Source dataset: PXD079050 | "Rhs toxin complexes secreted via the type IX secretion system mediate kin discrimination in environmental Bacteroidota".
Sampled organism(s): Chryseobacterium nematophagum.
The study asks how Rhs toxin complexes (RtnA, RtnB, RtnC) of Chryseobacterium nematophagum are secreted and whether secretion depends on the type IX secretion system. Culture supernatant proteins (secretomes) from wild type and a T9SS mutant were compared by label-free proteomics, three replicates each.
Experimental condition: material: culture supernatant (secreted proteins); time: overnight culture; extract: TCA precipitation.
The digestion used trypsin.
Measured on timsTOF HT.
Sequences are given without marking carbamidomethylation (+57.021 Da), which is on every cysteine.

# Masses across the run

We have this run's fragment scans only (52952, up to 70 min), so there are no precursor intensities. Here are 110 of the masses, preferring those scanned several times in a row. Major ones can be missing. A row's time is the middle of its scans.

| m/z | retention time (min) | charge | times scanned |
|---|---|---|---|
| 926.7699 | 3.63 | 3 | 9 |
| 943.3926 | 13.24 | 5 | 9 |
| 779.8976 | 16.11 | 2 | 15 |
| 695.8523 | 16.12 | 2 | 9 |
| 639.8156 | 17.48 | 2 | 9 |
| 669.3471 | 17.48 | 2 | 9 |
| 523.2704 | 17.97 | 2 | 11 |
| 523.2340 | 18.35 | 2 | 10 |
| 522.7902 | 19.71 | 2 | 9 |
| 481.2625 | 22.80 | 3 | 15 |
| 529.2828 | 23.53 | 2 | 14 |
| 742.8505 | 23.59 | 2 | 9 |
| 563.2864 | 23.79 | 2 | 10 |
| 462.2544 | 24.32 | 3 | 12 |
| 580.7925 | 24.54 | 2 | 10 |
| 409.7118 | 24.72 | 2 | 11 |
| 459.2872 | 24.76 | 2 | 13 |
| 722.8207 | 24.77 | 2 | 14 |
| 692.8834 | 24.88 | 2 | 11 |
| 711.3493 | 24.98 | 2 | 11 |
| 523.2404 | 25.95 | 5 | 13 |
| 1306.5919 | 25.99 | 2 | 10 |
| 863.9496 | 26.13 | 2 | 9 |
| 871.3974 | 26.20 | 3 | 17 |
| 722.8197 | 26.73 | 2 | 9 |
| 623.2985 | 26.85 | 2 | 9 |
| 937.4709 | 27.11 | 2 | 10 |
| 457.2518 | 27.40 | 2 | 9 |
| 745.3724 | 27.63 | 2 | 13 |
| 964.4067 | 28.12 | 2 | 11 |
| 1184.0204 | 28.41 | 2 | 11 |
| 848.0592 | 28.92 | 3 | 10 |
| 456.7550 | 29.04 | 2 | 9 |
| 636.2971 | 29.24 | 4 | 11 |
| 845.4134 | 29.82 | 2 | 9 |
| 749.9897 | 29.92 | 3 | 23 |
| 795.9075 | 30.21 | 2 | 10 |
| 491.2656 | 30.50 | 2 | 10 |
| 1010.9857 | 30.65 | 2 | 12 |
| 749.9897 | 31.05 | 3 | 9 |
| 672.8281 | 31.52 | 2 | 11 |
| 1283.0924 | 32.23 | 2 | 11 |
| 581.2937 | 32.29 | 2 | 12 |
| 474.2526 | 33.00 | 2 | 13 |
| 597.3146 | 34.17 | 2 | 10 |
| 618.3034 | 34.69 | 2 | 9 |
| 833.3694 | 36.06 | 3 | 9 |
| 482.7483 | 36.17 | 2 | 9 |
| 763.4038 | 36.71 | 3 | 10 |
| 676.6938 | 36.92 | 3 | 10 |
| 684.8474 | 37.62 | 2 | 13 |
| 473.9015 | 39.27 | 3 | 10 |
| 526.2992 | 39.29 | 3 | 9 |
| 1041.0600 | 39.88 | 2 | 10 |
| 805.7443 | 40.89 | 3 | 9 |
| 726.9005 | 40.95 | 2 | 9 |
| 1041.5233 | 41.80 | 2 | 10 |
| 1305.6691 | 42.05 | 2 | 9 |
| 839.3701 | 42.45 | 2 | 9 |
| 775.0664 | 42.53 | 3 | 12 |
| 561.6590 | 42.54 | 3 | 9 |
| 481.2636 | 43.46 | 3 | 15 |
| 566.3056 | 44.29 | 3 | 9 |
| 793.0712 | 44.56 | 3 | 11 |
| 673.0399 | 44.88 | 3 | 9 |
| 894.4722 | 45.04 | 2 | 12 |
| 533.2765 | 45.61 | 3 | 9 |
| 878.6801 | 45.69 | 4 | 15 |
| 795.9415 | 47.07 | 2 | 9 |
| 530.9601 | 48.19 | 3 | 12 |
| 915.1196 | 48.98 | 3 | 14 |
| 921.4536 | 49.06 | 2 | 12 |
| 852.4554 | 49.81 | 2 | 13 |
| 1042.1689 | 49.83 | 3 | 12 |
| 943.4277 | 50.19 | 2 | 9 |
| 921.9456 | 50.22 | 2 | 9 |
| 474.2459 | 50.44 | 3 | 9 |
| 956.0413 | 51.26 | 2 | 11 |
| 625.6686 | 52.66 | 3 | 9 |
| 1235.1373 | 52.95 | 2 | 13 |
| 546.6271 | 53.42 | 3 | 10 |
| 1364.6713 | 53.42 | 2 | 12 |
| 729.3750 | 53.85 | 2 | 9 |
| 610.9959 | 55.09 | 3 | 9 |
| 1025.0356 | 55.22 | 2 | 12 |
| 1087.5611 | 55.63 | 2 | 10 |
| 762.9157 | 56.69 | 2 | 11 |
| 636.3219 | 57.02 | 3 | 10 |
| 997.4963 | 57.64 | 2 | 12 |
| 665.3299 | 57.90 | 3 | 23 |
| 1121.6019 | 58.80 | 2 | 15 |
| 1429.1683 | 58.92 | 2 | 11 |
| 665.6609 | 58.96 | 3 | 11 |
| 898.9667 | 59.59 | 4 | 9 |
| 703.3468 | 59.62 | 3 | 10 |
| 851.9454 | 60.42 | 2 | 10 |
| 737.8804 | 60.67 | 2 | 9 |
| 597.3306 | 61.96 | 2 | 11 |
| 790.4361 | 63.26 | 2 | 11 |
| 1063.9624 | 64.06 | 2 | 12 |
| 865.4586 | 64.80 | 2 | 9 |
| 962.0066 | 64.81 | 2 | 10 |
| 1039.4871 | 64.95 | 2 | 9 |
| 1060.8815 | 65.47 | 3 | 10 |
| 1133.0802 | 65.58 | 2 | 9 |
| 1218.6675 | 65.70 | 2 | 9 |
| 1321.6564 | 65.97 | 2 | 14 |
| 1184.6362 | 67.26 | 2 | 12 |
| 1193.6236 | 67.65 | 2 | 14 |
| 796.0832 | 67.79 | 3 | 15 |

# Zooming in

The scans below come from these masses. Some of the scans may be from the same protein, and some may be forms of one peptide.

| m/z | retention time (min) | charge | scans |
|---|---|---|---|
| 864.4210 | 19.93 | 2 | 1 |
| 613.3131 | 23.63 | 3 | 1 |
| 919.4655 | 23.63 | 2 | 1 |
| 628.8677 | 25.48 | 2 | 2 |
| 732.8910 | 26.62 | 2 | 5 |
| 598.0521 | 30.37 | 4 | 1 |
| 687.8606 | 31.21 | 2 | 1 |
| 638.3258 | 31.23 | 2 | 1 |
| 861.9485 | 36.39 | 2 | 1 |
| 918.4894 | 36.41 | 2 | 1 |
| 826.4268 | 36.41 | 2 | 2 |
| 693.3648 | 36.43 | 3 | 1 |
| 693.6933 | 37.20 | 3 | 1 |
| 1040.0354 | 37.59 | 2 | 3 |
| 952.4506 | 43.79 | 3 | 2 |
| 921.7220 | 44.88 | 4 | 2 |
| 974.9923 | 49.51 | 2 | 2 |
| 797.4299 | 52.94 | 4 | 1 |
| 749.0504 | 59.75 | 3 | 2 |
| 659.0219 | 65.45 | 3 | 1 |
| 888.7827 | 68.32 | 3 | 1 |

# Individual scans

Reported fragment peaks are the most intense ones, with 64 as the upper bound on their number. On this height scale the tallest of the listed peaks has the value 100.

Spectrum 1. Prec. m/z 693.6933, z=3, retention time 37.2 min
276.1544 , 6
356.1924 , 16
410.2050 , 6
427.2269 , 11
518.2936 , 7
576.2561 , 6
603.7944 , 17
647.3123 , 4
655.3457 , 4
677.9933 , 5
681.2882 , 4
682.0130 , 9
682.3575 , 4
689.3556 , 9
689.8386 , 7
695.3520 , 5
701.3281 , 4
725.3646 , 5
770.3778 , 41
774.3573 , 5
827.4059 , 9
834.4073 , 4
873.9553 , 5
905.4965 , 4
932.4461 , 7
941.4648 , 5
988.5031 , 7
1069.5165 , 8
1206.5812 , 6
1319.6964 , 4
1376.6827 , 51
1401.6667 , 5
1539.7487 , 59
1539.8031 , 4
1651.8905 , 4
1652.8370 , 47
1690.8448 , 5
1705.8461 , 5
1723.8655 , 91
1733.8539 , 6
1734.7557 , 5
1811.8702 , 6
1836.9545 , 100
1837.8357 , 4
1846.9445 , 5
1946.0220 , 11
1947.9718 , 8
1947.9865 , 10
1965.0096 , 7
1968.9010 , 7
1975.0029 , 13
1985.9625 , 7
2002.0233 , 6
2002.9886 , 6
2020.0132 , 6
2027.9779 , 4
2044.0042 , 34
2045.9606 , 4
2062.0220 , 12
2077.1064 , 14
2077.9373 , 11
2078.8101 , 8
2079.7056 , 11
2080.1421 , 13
Putative IDs:
  NQLAIYGIHHLGDEEIQ[Deamidated]K (good)
From: Trigger factor (D1631_06480, A0A3M7LB21)
Assigned peaks: 276.1544 = y2 | 356.1924 = b3 | 410.2050 = b4-NH3 | 427.2269 = b4 | 603.7944 = y10++ | 647.3123 = y5 | 770.3778 = y13++ | 932.4461 = y8 | 1069.5165 = y9 | 1206.5812 = y10 | 1376.6827 = y12 | 1539.7487 = y13 | 1652.8370 = y14 | 1690.8448 = b15 | 1705.8461 = y15-H2O | 1723.8655 = y15 | 1836.9545 = y16 | 1947.9865 = y17-NH3 | 1965.0096 = y17

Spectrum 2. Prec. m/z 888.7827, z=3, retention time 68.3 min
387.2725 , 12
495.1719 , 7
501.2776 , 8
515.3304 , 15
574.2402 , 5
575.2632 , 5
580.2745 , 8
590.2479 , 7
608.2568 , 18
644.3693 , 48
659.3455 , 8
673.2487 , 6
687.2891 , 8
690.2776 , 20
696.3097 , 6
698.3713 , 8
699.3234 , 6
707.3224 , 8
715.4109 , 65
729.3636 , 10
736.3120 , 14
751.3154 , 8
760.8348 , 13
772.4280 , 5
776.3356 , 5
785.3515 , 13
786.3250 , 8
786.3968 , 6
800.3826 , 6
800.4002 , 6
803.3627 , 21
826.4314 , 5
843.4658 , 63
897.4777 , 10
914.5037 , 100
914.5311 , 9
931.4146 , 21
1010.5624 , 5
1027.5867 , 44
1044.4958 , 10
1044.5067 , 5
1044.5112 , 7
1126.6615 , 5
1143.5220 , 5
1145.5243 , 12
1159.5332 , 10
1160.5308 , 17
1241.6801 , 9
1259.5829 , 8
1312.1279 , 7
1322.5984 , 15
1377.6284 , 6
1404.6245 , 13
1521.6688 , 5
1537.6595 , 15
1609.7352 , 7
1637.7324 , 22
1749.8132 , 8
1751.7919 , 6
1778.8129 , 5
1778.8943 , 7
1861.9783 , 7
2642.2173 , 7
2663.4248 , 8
Putative IDs:
  LMTDNDIQLDYTDVLAQAEQLVR (firm)
From: Trigger factor (D1631_06480, A0A3M7LB21)
Assigned peaks: 387.2725 = y3 | 495.1719 = internal DYTD | 515.3304 = y4 | 644.3693 = y5 | 673.2487 = b6-NH3 | 690.2776 = b6 | 715.4109 = y6 | 785.3515 = b7-H2O | 786.3250 = b7-NH3 | 803.3627 = b7 | 826.4314 = y7-NH3 | 843.4658 = y7 | 897.4777 = y8-NH3 | 914.5037 = y8 | 931.4146 = b8 | 1010.5624 = y9-NH3 | 1027.5867 = y9 | 1044.5067 = b9 | 1126.6615 = y10 | 1159.5332 = b10 | 1241.6801 = y11 | 1322.5984 = b11 | 1609.7352 = a14 | 1637.7324 = b14 | 1861.9783 = y16

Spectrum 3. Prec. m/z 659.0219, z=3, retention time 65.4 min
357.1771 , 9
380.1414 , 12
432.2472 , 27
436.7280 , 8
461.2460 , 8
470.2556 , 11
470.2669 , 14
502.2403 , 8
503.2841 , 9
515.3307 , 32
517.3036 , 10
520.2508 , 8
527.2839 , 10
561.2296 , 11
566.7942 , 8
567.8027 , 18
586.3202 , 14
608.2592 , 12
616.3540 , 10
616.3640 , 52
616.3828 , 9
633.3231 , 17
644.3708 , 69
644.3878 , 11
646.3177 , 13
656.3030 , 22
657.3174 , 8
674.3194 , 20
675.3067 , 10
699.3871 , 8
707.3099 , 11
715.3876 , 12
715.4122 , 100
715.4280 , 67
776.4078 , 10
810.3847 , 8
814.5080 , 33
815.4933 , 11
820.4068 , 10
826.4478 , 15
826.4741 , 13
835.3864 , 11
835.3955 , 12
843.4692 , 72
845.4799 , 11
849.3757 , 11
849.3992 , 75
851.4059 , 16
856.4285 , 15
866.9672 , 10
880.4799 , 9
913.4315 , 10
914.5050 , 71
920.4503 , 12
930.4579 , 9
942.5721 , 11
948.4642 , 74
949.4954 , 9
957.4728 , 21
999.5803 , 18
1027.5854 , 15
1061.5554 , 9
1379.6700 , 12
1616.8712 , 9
Compared with scan 2, the neutral mass is about 689.28 Da lighter. Shared peaks include that scan's y4, y5, y6, y7, y8 and y9. Shifted by that mass: scan 2's b10 to 470.2556 (b4 here), b11 to 633.3231 (b5 here), b14 to 948.4642 (b8 here).
Putative IDs:
  IQLDYTDVLAQAEQLVR (firm)
From: Trigger factor (D1631_06480, A0A3M7LB21)
Assigned peaks: 357.1771 = internal QLD | 470.2556 = b4 | 515.3307 = y4 | 633.3231 = b5 | 644.3708 = y5 | 715.4122 = y6 | 826.4478 = y7-NH3 | 843.4692 = y7 | 849.3992 = b7 | 914.5050 = y8 | 930.4579 = b8-H2O | 948.4642 = b8 | 1027.5854 = y9 | 1061.5554 = b9

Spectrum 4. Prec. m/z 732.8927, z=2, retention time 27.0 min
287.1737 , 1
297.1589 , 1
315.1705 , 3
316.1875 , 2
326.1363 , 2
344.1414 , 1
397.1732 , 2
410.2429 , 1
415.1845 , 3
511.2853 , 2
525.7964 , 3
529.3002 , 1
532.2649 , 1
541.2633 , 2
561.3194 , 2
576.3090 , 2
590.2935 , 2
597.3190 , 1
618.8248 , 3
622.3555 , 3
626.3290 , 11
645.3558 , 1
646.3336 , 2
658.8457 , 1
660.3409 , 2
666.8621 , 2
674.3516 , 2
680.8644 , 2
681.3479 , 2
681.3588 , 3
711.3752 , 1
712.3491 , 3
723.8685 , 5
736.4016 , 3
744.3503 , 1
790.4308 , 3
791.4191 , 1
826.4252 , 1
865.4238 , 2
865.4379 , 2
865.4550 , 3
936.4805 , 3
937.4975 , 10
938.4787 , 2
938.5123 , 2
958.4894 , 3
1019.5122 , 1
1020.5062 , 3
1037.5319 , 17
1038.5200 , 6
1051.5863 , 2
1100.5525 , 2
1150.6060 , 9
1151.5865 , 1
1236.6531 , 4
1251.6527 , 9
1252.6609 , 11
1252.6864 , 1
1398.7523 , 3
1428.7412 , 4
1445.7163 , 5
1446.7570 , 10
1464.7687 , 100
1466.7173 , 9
Putative IDs:
  NVTITAENKEAFK (firm)
From: Trigger factor (D1631_06480, A0A3M7LB21)
Assigned peaks: 287.1737 = a3 | 297.1589 = b3-H2O | 315.1705 = b3 | 316.1875 = internal TIT | 410.2429 = b4-H2O | 511.2853 = b5-H2O | 529.3002 = b5 | 622.3555 = y5 | 626.3290 = y11++ | 666.8621 = y12-H2O++ | 711.3752 = b7-H2O | 712.3491 = b7-NH3 | 736.4016 = y6 | 865.4379 = y7 | 936.4805 = y8 | 1019.5122 = y9-H2O | 1020.5062 = y9-NH3 | 1037.5319 = y9 | 1100.5525 = b10 | 1150.6060 = y10 | 1251.6527 = y11 | 1252.6609 = y11 isotope | 1464.7687 = precursor

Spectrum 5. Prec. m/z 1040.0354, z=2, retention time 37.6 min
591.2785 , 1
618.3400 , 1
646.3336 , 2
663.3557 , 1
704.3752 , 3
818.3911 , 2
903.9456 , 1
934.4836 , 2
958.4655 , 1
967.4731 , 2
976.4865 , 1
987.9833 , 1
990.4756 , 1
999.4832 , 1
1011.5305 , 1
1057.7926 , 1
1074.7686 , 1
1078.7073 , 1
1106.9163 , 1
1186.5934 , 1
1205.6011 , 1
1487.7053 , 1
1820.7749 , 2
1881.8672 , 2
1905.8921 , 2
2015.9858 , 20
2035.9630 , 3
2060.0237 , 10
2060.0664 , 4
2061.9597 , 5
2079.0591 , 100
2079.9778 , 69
Putative IDs:
  NQ[Deamidated]LAIYGIHHLGDEEIQK (tentative)
  N[Deamidated]QLAIYGIHHLGDEEIQK (speculative)
Localization is not certain.
From: Trigger factor (D1631_06480, A0A3M7LB21), if the peptide is right
Assigned peaks (first sequence): 646.3336 = y5 | 704.3752 = b6 | 818.3911 = y7 | 958.4655 = b17-NH3++ | 1011.5305 = b9 | 1205.6011 = y10 | 2079.0591 = precursor

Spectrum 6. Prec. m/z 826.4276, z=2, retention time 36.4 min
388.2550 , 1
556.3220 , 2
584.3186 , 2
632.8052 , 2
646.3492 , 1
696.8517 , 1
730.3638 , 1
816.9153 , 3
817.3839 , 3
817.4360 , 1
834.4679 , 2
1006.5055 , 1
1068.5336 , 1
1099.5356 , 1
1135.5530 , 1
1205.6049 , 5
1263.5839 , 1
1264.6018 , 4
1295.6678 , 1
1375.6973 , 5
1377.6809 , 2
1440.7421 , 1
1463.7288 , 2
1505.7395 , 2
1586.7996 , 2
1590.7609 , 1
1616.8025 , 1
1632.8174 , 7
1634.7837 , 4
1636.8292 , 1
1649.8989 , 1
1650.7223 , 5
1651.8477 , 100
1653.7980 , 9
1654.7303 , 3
Putative IDs:
  IYGIHHLGDEEIQK (firm)
From: Trigger factor (D1631_06480, A0A3M7LB21)
Assigned peaks: 388.2550 = y3 | 556.3220 = a5 | 584.3186 = b5 | 632.8052 = b11++ | 646.3492 = y5 | 834.4679 = b7 | 1006.5055 = b9 | 1068.5336 = y9 | 1135.5530 = b10 | 1205.6049 = y10 | 1264.6018 = b11 | 1375.6973 = y12 | 1377.6809 = b12 | 1505.7395 = b13 | 1651.8477 = precursor

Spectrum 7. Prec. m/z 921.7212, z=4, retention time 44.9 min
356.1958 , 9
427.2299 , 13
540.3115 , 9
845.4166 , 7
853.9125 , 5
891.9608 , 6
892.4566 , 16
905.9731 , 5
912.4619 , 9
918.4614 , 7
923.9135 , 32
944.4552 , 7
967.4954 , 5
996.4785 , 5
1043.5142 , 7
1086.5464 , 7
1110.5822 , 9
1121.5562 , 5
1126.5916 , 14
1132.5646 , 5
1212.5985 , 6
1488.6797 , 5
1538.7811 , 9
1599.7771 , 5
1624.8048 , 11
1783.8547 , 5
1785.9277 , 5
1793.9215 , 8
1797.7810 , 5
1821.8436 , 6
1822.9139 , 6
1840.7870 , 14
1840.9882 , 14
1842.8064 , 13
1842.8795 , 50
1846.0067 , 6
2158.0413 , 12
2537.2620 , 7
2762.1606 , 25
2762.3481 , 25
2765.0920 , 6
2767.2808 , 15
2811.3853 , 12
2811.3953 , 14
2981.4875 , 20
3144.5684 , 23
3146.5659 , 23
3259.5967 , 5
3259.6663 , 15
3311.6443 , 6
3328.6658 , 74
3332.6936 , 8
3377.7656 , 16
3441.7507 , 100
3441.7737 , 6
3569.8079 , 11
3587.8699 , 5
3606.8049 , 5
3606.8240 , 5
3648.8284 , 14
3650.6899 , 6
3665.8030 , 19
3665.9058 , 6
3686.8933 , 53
Against scan 1, the neutral mass is about 1604.80 Da heavier. Recurring here: scan 1's b3 and b4. Moved by the same mass: scan 1's y8 to 2537.2620 (y21 here), y10 to 2811.3853 (y23 here), y12 to 2981.4875 (y25 here), y13 to 3144.5684 (y26 here), y15 to 3328.6658 (y28 here).
Putative IDs:
  NQLAIYGIHHLGDEEIQKYAVEM[Oxidation]LKDQEQVR (good)
From: Trigger factor (D1631_06480, A0A3M7LB21)
Assigned peaks: 356.1958 = b3 | 427.2299 = b4 | 540.3115 = b5 | 1086.5464 = y27+++ | 1212.5985 = y20++ | 1624.8048 = y13 | 2537.2620 = y21 | 2811.3853 = y23 | 2981.4875 = y25 | 3144.5684 = y26 | 3311.6443 = y28-NH3 | 3328.6658 = y28 | 3377.7656 = y29-CH4SO | 3441.7507 = y29 | 3569.8079 = y30

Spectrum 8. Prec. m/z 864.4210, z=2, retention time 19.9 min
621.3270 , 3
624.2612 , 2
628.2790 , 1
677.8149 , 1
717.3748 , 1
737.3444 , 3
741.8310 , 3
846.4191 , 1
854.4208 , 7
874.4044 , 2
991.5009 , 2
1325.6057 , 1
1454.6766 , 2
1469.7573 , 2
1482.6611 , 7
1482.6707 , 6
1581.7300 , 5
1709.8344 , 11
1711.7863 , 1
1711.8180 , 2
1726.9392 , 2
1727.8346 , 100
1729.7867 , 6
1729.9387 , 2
Putative IDs:
  EEVEHLHHNEVEVK (firm)
From: Trigger factor (D1631_06480, A0A3M7LB21)
Assigned peaks: 621.3270 = y10++ | 624.2612 = b5 | 717.3748 = y6 | 737.3444 = b6 | 741.8310 = b12++ | 854.4208 = y7 | 874.4044 = b7 | 991.5009 = y8 | 1469.7573 = y12 | 1482.6611 = b12 | 1581.7300 = b13 | 1727.8346 = precursor

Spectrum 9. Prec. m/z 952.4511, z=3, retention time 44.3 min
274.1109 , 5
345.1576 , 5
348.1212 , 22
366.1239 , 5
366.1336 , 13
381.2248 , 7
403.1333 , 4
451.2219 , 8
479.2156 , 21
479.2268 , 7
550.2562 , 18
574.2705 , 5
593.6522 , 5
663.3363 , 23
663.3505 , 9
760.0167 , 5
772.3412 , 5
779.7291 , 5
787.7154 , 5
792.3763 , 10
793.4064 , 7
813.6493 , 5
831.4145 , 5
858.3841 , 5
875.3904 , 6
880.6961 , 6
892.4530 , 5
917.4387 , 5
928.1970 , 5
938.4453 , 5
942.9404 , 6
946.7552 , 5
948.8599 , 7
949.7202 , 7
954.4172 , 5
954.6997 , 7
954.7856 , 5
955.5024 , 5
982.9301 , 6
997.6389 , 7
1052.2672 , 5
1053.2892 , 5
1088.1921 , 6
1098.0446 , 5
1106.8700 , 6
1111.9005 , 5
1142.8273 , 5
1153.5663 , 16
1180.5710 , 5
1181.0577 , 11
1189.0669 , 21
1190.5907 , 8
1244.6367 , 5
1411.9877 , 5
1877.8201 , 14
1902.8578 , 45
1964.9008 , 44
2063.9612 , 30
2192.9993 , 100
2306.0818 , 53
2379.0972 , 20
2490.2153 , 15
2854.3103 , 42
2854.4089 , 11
Putative IDs:
  DSYIALEVSQVVEEDAEGEHHHHPK (good)
From: Trigger factor (D1631_06480, A0A3M7LB21)
Assigned peaks: 348.1212 = b3-H2O | 366.1336 = b3 | 381.2248 = y3 | 451.2219 = a4 | 479.2156 = b4 | 550.2562 = b5 | 663.3363 = b6 | 792.3763 = b7 | 875.3904 = y15++ | 946.7552 = precursor-NH3+++ | 982.9301 = y17++ | 1153.5663 = y20++ | 1180.5710 = y21-NH3++ | 1189.0669 = y21++ | 1877.8201 = y16 | 1964.9008 = y17 | 2063.9612 = b19 | 2192.9993 = y19 | 2306.0818 = y20 | 2490.2153 = y22

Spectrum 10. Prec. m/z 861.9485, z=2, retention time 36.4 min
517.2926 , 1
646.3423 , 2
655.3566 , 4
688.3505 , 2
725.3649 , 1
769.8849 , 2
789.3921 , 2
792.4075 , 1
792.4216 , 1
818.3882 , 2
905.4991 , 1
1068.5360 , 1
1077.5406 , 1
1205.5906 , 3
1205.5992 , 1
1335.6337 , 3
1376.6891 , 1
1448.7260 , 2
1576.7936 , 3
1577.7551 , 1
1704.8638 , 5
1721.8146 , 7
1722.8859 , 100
Against scan 6, this peptide measures about 71.04 Da heavier. Recurring here: scan 6's y5, y9 and y10. Moved by the same mass: that scan's b5 to 655.3566 (b6 here), b7 to 905.4991 (b8 here), b9 to 1077.5406 (b10 here), b11 to 1335.6337 (b12 here), b12 to 1448.7260 (b13 here).
Putative IDs:
  AIYGIHHLGDEEIQK (firm)
From: Trigger factor (D1631_06480, A0A3M7LB21)
Assigned peaks: 517.2926 = y4 | 646.3423 = y5 | 655.3566 = b6 | 688.3505 = y12++ | 769.8849 = y13++ | 792.4216 = b7 | 818.3882 = y7 | 905.4991 = b8 | 1068.5360 = y9 | 1077.5406 = b10 | 1205.5906 = y10 | 1335.6337 = b12 | 1448.7260 = b13 | 1576.7936 = b14 | 1722.8859 = precursor

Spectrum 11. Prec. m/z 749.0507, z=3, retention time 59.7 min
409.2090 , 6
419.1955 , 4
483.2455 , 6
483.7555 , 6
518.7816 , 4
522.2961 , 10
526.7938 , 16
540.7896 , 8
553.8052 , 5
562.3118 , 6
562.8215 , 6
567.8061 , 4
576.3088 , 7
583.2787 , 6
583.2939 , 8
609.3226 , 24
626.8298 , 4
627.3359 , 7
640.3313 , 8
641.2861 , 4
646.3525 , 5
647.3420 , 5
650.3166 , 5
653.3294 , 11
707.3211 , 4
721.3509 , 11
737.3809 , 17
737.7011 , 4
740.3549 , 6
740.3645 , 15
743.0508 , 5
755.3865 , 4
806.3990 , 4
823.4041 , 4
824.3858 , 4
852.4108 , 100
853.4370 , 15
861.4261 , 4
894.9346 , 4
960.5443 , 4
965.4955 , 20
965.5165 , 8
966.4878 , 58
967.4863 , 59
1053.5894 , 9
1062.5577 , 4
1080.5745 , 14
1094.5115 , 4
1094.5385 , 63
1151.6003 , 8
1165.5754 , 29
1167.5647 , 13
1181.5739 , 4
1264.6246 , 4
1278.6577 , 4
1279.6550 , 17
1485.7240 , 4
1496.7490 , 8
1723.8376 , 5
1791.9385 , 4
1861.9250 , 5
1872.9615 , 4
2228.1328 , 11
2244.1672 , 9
Putative IDs:
  VKDFYSLNLAELDQSLFDK (firm)
From: Trigger factor (D1631_06480, A0A3M7LB21)
Assigned peaks: 409.2090 = y3 | 483.2455 = y8++ | 522.2961 = y4 | 540.7896 = b9++ | 576.3088 = b10++ | 583.2939 = y10++ | 609.3226 = y5 | 653.3294 = b5 | 737.3809 = y6 | 740.3645 = b6 | 743.0508 = precursor-H2O+++ | 852.4108 = y7 | 853.4370 = b7 | 965.4955 = y8 | 967.4863 = b8 | 1062.5577 = b9-H2O | 1080.5745 = b9 | 1094.5385 = y9 | 1151.6003 = b10 | 1165.5754 = y10 | 1278.6577 = y11 | 1723.8376 = b15

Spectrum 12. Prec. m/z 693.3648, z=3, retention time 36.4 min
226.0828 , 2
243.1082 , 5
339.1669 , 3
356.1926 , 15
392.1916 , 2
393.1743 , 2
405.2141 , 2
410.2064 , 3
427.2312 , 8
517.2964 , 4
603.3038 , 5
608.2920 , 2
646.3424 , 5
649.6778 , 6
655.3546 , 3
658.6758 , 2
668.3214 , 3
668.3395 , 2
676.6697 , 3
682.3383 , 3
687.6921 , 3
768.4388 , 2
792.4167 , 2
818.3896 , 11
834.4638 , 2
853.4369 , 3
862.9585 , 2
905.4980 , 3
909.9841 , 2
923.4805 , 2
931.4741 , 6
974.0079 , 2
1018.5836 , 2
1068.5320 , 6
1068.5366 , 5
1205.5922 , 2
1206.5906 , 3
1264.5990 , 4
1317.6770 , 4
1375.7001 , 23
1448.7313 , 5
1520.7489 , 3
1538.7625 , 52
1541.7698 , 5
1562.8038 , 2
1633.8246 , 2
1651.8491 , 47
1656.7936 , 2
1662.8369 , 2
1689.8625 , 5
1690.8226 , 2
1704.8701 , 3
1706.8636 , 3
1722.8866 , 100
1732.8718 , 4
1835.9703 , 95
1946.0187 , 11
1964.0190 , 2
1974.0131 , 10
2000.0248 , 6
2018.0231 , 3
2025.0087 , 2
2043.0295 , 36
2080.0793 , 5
Against scan 1, the neutral mass is about 0.99 Da lighter. Shared peaks include that scan's b3, b4 and b15. Moved by the same mass, divided by the ion's charge: that scan's y5 to 646.3424, y8 to 931.4741, y9 to 1068.5320, y10 to 1205.5922, y10++ to 603.3038.
Putative IDs:
  NQLAIYGIHHLGDEEIQK (firm)
From: Trigger factor (D1631_06480, A0A3M7LB21)
Assigned peaks: 226.0828 = b2-NH3 | 243.1082 = b2 | 339.1669 = b3-NH3 | 356.1926 = b3 | 405.2141 = internal AIYG | 410.2064 = b4-NH3 | 427.2312 = b4 | 517.2964 = y4 | 603.3038 = y10++ | 646.3424 = y5 | 687.6921 = precursor-NH3+++ | 818.3896 = y7 | 853.4369 = y15-NH3++ | 931.4741 = y8 | 974.0079 = y17-NH3++ | 1068.5320 = y9 | 1205.5922 = y10 | 1206.5906 = y10 isotope | 1375.7001 = y12 | 1520.7489 = y13-H2O | 1538.7625 = y13 | 1633.8246 = y14-H2O | 1651.8491 = y14 | 1662.8369 = a15 | 1690.8226 = b15 | 1704.8701 = y15-H2O | 1722.8866 = y15 | 1835.9703 = y16 | 1946.0187 = y17-H2O | 1964.0190 = y17

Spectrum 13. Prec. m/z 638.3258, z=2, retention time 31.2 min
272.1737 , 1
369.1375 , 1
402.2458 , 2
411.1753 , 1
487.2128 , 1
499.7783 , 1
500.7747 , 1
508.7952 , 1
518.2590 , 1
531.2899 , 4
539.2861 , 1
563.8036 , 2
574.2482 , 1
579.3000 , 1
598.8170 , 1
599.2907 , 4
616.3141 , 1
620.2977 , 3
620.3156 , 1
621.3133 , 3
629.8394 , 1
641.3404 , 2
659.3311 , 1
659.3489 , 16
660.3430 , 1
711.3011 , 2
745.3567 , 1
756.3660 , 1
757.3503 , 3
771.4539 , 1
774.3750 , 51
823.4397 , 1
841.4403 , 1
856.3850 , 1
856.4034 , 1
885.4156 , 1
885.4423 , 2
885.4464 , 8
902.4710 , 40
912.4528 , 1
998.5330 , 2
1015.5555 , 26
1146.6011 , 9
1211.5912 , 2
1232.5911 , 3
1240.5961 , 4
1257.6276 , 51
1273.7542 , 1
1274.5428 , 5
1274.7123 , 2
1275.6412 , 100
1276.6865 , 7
Putative IDs:
  EMLKDQEQVR (firm)
From: Trigger factor (D1631_06480, A0A3M7LB21)
Assigned peaks: 402.2458 = y3 | 531.2899 = y4 | 599.2907 = b5-H2O | 641.3404 = y5-H2O | 659.3489 = y5 | 745.3567 = b6 | 756.3660 = y6-H2O | 757.3503 = y6-NH3 | 774.3750 = y6 | 856.3850 = b7-H2O | 885.4423 = y7-NH3 | 902.4710 = y7 | 998.5330 = y8-NH3 | 1015.5555 = y8 | 1146.6011 = y9 | 1275.6412 = precursor

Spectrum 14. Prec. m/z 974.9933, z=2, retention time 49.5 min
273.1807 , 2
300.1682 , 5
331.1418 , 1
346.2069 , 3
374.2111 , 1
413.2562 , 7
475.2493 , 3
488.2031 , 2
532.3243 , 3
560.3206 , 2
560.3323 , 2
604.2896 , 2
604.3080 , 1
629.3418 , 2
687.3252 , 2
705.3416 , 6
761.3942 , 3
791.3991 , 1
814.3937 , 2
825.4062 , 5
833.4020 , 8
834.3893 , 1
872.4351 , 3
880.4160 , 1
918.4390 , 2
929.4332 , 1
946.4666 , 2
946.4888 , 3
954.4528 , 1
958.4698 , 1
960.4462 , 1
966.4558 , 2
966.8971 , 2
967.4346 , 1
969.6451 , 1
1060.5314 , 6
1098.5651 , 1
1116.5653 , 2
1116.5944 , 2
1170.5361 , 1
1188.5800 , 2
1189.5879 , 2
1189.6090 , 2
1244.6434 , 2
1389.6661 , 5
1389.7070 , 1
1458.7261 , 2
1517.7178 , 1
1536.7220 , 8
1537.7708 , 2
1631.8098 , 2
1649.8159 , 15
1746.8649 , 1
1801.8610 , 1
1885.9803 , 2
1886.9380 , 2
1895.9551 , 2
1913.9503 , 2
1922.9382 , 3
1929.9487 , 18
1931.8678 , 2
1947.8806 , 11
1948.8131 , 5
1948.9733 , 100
Putative IDs:
  WLLFSNQNIQTEEQAK (firm)
From: Trigger factor (D1631_06480, A0A3M7LB21)
Assigned peaks: 300.1682 = b2 | 346.2069 = y3 | 413.2562 = b3 | 475.2493 = y4 | 532.3243 = a4 | 560.3206 = b4 | 604.2896 = y5 | 629.3418 = b5-H2O | 687.3252 = y6-H2O | 705.3416 = y6 | 761.3942 = b6 | 825.4062 = y14++ | 833.4020 = y7 | 872.4351 = b7-NH3 | 946.4888 = y8 | 1060.5314 = y9 | 1098.5651 = b9-H2O | 1116.5944 = b9 | 1188.5800 = y10 | 1189.5879 = y10 isotope | 1244.6434 = b10 | 1389.6661 = y12 | 1536.7220 = y13 | 1631.8098 = y14-H2O | 1649.8159 = y14 | 1948.9733 = precursor

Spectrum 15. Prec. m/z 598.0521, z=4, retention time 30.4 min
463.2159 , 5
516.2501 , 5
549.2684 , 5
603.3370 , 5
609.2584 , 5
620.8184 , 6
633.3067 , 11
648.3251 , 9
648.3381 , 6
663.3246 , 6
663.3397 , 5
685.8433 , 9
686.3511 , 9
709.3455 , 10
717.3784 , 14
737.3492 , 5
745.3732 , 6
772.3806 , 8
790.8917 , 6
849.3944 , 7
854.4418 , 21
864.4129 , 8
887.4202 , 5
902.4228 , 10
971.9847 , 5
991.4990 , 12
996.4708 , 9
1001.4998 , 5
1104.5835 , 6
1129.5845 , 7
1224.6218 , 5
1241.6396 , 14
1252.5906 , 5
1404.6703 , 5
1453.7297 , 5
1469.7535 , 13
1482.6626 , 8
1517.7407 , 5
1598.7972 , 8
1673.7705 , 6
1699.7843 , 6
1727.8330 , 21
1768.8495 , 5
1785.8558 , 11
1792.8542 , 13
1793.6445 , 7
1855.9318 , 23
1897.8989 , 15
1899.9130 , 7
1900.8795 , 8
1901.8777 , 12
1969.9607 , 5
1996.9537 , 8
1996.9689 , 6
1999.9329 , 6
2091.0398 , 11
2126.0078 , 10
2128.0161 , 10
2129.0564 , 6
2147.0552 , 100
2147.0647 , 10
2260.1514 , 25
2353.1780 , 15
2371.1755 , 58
Compared with scan 8, the neutral mass is about 661.35 Da heavier. Shared peaks include scan 8's y6, y8 and y12.
Putative IDs:
  ELGFSKEEVEHLHHNEVEVK (firm)
From: Trigger factor (D1631_06480, A0A3M7LB21)
Assigned peaks: 516.2501 = b5-H2O | 603.3370 = y5 | 648.3251 = y16+++ | 685.8433 = y11++ | 686.3511 = y11++ isotope | 717.3784 = y6 | 790.8917 = y13-H2O++ | 854.4418 = y7 | 864.4129 = y14++ | 902.4228 = b8-H2O | 971.9847 = y16++ | 991.4990 = y8 | 1001.4998 = b9-H2O | 1104.5835 = y9 | 1224.6218 = y10-NH3 | 1241.6396 = y10 | 1469.7535 = y12 | 1517.7407 = b13-H2O | 1598.7972 = y13 | 1727.8330 = y14 | 1768.8495 = b15-H2O | 1855.9318 = y15 | 1897.8989 = b16-H2O | 1996.9537 = b17-H2O | 2126.0078 = b18-H2O | 2129.0564 = y18-H2O | 2147.0552 = y18 | 2260.1514 = y19

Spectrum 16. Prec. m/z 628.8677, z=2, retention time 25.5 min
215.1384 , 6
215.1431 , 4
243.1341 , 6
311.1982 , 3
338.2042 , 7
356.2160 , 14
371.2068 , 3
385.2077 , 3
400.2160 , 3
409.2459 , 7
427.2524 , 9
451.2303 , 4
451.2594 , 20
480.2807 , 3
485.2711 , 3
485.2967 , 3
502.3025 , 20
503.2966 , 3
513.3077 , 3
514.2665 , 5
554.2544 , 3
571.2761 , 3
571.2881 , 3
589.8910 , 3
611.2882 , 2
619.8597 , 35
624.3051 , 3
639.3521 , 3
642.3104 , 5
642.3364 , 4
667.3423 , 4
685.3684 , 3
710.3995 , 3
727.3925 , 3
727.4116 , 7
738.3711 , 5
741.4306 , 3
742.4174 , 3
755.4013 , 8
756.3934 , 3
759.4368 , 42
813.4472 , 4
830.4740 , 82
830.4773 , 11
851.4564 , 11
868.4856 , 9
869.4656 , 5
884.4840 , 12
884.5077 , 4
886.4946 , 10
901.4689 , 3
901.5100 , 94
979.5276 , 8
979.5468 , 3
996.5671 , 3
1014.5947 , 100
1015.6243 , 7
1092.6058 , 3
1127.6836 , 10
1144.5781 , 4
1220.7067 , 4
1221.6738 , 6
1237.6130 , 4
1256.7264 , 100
Putative IDs:
  EILAAEKNQLK (firm)
From: Trigger factor (D1631_06480, A0A3M7LB21)
Assigned peaks: 215.1384 = a2 | 243.1341 = b2 | 338.2042 = b3-H2O | 356.2160 = b3 | 371.2068 = internal KNQ | 385.2077 = internal LAAE | 400.2160 = internal AAEK | 409.2459 = b4-H2O | 427.2524 = b4 | 451.2594 = y8++ | 480.2807 = b5-H2O | 485.2711 = y4-NH3 | 502.3025 = y4 | 619.8597 = precursor-H2O++ | 741.4306 = y6-H2O | 742.4174 = y6-NH3 | 759.4368 = y6 | 813.4472 = y7-NH3 | 830.4740 = y7 | 851.4564 = b8-H2O | 869.4656 = b8 | 884.4840 = y8-NH3 | 901.5100 = y8 | 979.5276 = b9-H2O | 1014.5947 = y9 | 1092.6058 = b10-H2O | 1127.6836 = y10 | 1256.7264 = precursor

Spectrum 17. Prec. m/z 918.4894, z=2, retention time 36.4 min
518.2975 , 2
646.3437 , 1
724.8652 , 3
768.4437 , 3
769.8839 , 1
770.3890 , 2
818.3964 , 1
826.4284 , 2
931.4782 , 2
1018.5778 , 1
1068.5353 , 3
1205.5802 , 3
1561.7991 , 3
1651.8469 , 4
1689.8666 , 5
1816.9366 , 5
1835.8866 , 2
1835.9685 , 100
Against scan 10, the neutral mass is about 113.08 Da heavier. Shared peaks include that scan's y5, y7, y9, y10 and y13++. Shifted by that mass: scan 10's b6 to 768.4437 (b7 here), b8 to 1018.5778 (b9 here), b13 to 1561.7991 (b14 here), b14 to 1689.8666 (b15 here).
Putative IDs:
  LAIYGIHHLGDEEIQK (firm)
From: Trigger factor (D1631_06480, A0A3M7LB21)
Assigned peaks: 518.2975 = b5 | 646.3437 = y5 | 724.8652 = b13++ | 768.4437 = b7 | 769.8839 = y13++ | 770.3890 = y13++ isotope | 818.3964 = y7 | 826.4284 = y14++ | 931.4782 = y8 | 1018.5778 = b9 | 1068.5353 = y9 | 1205.5802 = y10 | 1561.7991 = b14 | 1651.8469 = y14 | 1689.8666 = b15 | 1835.9685 = precursor

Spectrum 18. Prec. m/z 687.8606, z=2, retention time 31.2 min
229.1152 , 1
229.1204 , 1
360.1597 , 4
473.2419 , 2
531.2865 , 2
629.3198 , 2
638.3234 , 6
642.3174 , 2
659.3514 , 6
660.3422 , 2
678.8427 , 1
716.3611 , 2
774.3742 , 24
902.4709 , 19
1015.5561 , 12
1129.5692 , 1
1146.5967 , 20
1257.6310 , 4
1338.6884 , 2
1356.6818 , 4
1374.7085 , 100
Compared with scan 13, the neutral mass is about 99.07 Da heavier. Recurring here: that scan's y4, y5, y6, y7, y8 and y9.
Putative IDs:
  VEMLKDQEQVR (firm)
From: Trigger factor (D1631_06480, A0A3M7LB21)
Assigned peaks: 229.1204 = b2 | 360.1597 = b3 | 473.2419 = b4 | 531.2865 = y4 | 629.3198 = y10-H2O++ | 638.3234 = y10++ | 642.3174 = y5-NH3 | 659.3514 = y5 | 678.8427 = precursor-H2O++ | 716.3611 = b6 | 774.3742 = y6 | 902.4709 = y7 | 1015.5561 = y8 | 1129.5692 = y9-NH3 | 1146.5967 = y9 | 1257.6310 = y10-H2O | 1374.7085 = precursor

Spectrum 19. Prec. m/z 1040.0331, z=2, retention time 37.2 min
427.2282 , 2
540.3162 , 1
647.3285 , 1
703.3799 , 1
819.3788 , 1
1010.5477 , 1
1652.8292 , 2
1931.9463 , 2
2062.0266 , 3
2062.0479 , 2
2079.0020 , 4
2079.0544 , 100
Relative to scan 12, this peptide measures about 0.98 Da heavier. Shared peaks include that scan's b4. Shifted by that mass: scan 12's y5 to 647.3285, y7 to 819.3788, y14 to 1652.8292.
Putative IDs:
  NQLAIYGIHHLGDEEIQ[Deamidated]K (good)
From: Trigger factor (D1631_06480, A0A3M7LB21)
Assigned peaks: 427.2282 = b4 | 540.3162 = b5 | 647.3285 = y5 | 703.3799 = b6 | 819.3788 = y7 | 1010.5477 = b9 | 1652.8292 = y14 | 2079.0544 = precursor

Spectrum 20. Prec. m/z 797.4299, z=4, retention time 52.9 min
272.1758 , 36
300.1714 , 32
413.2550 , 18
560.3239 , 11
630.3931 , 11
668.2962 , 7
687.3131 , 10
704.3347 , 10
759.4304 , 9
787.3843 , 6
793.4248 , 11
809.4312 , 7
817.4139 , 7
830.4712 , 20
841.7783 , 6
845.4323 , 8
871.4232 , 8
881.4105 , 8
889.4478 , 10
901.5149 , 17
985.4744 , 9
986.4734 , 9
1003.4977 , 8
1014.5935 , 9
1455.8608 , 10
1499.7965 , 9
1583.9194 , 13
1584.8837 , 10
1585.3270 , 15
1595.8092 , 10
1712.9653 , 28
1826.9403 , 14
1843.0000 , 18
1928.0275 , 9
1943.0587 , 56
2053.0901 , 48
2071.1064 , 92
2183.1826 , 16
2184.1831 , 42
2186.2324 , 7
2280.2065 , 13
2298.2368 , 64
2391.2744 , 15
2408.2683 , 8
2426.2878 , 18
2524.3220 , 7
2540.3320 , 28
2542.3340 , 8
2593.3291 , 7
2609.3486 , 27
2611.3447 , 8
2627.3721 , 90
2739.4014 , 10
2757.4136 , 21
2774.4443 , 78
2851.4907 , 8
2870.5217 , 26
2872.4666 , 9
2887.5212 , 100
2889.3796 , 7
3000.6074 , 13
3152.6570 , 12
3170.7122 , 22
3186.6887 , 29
Against scan 14, this peptide measures about 1237.72 Da heavier. Shared peaks include scan 14's b2, b3 and b4. Shifted by that mass: that scan's y3 to 1583.9194 (y14 here), y4 to 1712.9653 (y15 here), y6 to 1943.0587 (y17 here), y7 to 2071.1064 (y18 here), y8 to 2184.1831 (y19 here).
Putative IDs:
  WLLFSNQNIQTEEQAKEILAAEKNQLK (firm)
From: Trigger factor (D1631_06480, A0A3M7LB21)
Assigned peaks: 272.1758 = a2 | 300.1714 = b2 | 413.2550 = b3 | 560.3239 = b4 | 630.3931 = y5 | 759.4304 = y6 | 809.4312 = y21+++ | 830.4712 = y7 | 889.4478 = b7 | 901.5149 = y8 | 985.4744 = b8-H2O | 986.4734 = b8-NH3 | 1003.4977 = b8 | 1014.5935 = y9 | 1455.8608 = y13 | 1583.9194 = y14 | 1712.9653 = y15 | 1943.0587 = y17 | 2053.0901 = y18-H2O | 2071.1064 = y18 | 2184.1831 = y19 | 2280.2065 = y20-H2O | 2298.2368 = y20 | 2408.2683 = y21-H2O | 2426.2878 = y21 | 2540.3320 = y22 | 2609.3486 = y23-H2O | 2627.3721 = y23 | 2757.4136 = y24-NH3 | 2774.4443 = y24 | 2870.5217 = y25-NH3 | 2887.5212 = y25 | 3000.6074 = y26 | 3186.6887 = precursor

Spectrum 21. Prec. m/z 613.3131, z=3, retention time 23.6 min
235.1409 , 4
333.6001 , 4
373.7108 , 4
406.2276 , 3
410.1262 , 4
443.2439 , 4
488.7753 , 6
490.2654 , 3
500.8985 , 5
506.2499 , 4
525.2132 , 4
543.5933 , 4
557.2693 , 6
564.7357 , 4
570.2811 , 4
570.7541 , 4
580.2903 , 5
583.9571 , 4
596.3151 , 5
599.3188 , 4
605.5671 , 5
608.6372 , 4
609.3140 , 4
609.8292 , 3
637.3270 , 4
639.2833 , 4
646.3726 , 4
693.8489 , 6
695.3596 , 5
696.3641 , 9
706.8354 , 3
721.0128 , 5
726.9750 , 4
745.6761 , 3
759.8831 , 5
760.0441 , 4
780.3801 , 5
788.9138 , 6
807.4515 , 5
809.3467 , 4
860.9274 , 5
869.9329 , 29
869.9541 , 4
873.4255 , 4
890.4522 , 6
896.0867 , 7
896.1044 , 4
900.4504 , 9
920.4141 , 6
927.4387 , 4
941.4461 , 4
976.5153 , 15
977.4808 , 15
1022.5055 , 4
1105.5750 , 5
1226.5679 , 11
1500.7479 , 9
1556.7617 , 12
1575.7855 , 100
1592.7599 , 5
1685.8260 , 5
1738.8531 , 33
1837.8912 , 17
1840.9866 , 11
Putative IDs:
  VYGEGNIKSEDELKEK (firm)
From: Trigger factor (D1631_06480, A0A3M7LB21)
Assigned peaks: 235.1409 = a2 | 580.2903 = y15+++ | 609.8292 = y10++ | 646.3726 = y5 | 695.3596 = y12++ | 759.8831 = y13++ | 860.9274 = y15-H2O++ | 869.9329 = y15++ | 873.4255 = y7-NH3 | 890.4522 = y7 | 977.4808 = y8 | 1105.5750 = y9 | 1500.7479 = y13-H2O | 1575.7855 = y14 | 1738.8531 = y15

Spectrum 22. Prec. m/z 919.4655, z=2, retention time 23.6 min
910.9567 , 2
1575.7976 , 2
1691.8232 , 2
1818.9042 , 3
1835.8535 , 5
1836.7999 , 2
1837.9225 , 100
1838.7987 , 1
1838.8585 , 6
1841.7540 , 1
Putative IDs:
  VYGEGNIKSEDELKEK (tentative)
From: Trigger factor (D1631_06480, A0A3M7LB21), if the peptide is right
Assigned peaks: 910.9567 = precursor-NH3++ | 1575.7976 = y14 | 1691.8232 = b15 | 1837.9225 = precursor

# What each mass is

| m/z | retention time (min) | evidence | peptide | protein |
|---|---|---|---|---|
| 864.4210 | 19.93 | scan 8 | EEVEHLHHNEVEVK | Trigger factor (A0A3M7LB21) |
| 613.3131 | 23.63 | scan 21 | VYGEGNIKSEDELKEK | Trigger factor (A0A3M7LB21) |
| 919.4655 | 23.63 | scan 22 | VYGEGNIKSEDELKEK (uncertain) | Trigger factor (A0A3M7LB21), if the peptide is right |
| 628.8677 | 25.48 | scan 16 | EILAAEKNQLK | Trigger factor (A0A3M7LB21) |
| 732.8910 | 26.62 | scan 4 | NVTITAENKEAFK | Trigger factor (A0A3M7LB21) |
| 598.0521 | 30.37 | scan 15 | ELGFSKEEVEHLHHNEVEVK | Trigger factor (A0A3M7LB21) |
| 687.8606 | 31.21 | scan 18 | VEMLKDQEQVR | Trigger factor (A0A3M7LB21) |
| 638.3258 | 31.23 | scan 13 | EMLKDQEQVR | Trigger factor (A0A3M7LB21) |
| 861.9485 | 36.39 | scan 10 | AIYGIHHLGDEEIQK | Trigger factor (A0A3M7LB21) |
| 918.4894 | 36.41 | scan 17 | LAIYGIHHLGDEEIQK | Trigger factor (A0A3M7LB21) |
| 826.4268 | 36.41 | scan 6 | IYGIHHLGDEEIQK | Trigger factor (A0A3M7LB21) |
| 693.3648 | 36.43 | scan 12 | NQLAIYGIHHLGDEEIQK | Trigger factor (A0A3M7LB21) |
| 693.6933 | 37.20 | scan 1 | NQLAIYGIHHLGDEEIQ[Deamidated]K | Trigger factor (A0A3M7LB21) |
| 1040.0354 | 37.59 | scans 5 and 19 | NQLAIYGIHHLGDEEIQ[Deamidated]K | Trigger factor (A0A3M7LB21) |
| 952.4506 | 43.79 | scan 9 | DSYIALEVSQVVEEDAEGEHHHHPK | Trigger factor (A0A3M7LB21) |
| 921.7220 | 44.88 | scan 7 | NQLAIYGIHHLGDEEIQKYAVEM[Oxidation]LKDQEQVR | Trigger factor (A0A3M7LB21) |
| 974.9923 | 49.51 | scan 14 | WLLFSNQNIQTEEQAK | Trigger factor (A0A3M7LB21) |
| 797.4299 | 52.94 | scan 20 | WLLFSNQNIQTEEQAKEILAAEKNQLK | Trigger factor (A0A3M7LB21) |
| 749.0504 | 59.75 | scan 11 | VKDFYSLNLAELDQSLFDK | Trigger factor (A0A3M7LB21) |
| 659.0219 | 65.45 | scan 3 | IQLDYTDVLAQAEQLVR | Trigger factor (A0A3M7LB21) |
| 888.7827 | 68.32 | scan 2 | LMTDNDIQLDYTDVLAQAEQLVR | Trigger factor (A0A3M7LB21) |

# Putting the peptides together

- Scans 1, 2, 3, 4, 6, 7, 8, 9, 10, 11, 12, 13, 14, 15, 16, 17, 18, 19, 20 and 21: 18 peptides of Trigger factor (D1631_06480, A0A3M7LB21). These scans cover residues 161-198, 225-279, 320-346 and 354-407 of its 444 residues. Scans 5 and 22 may belong here too.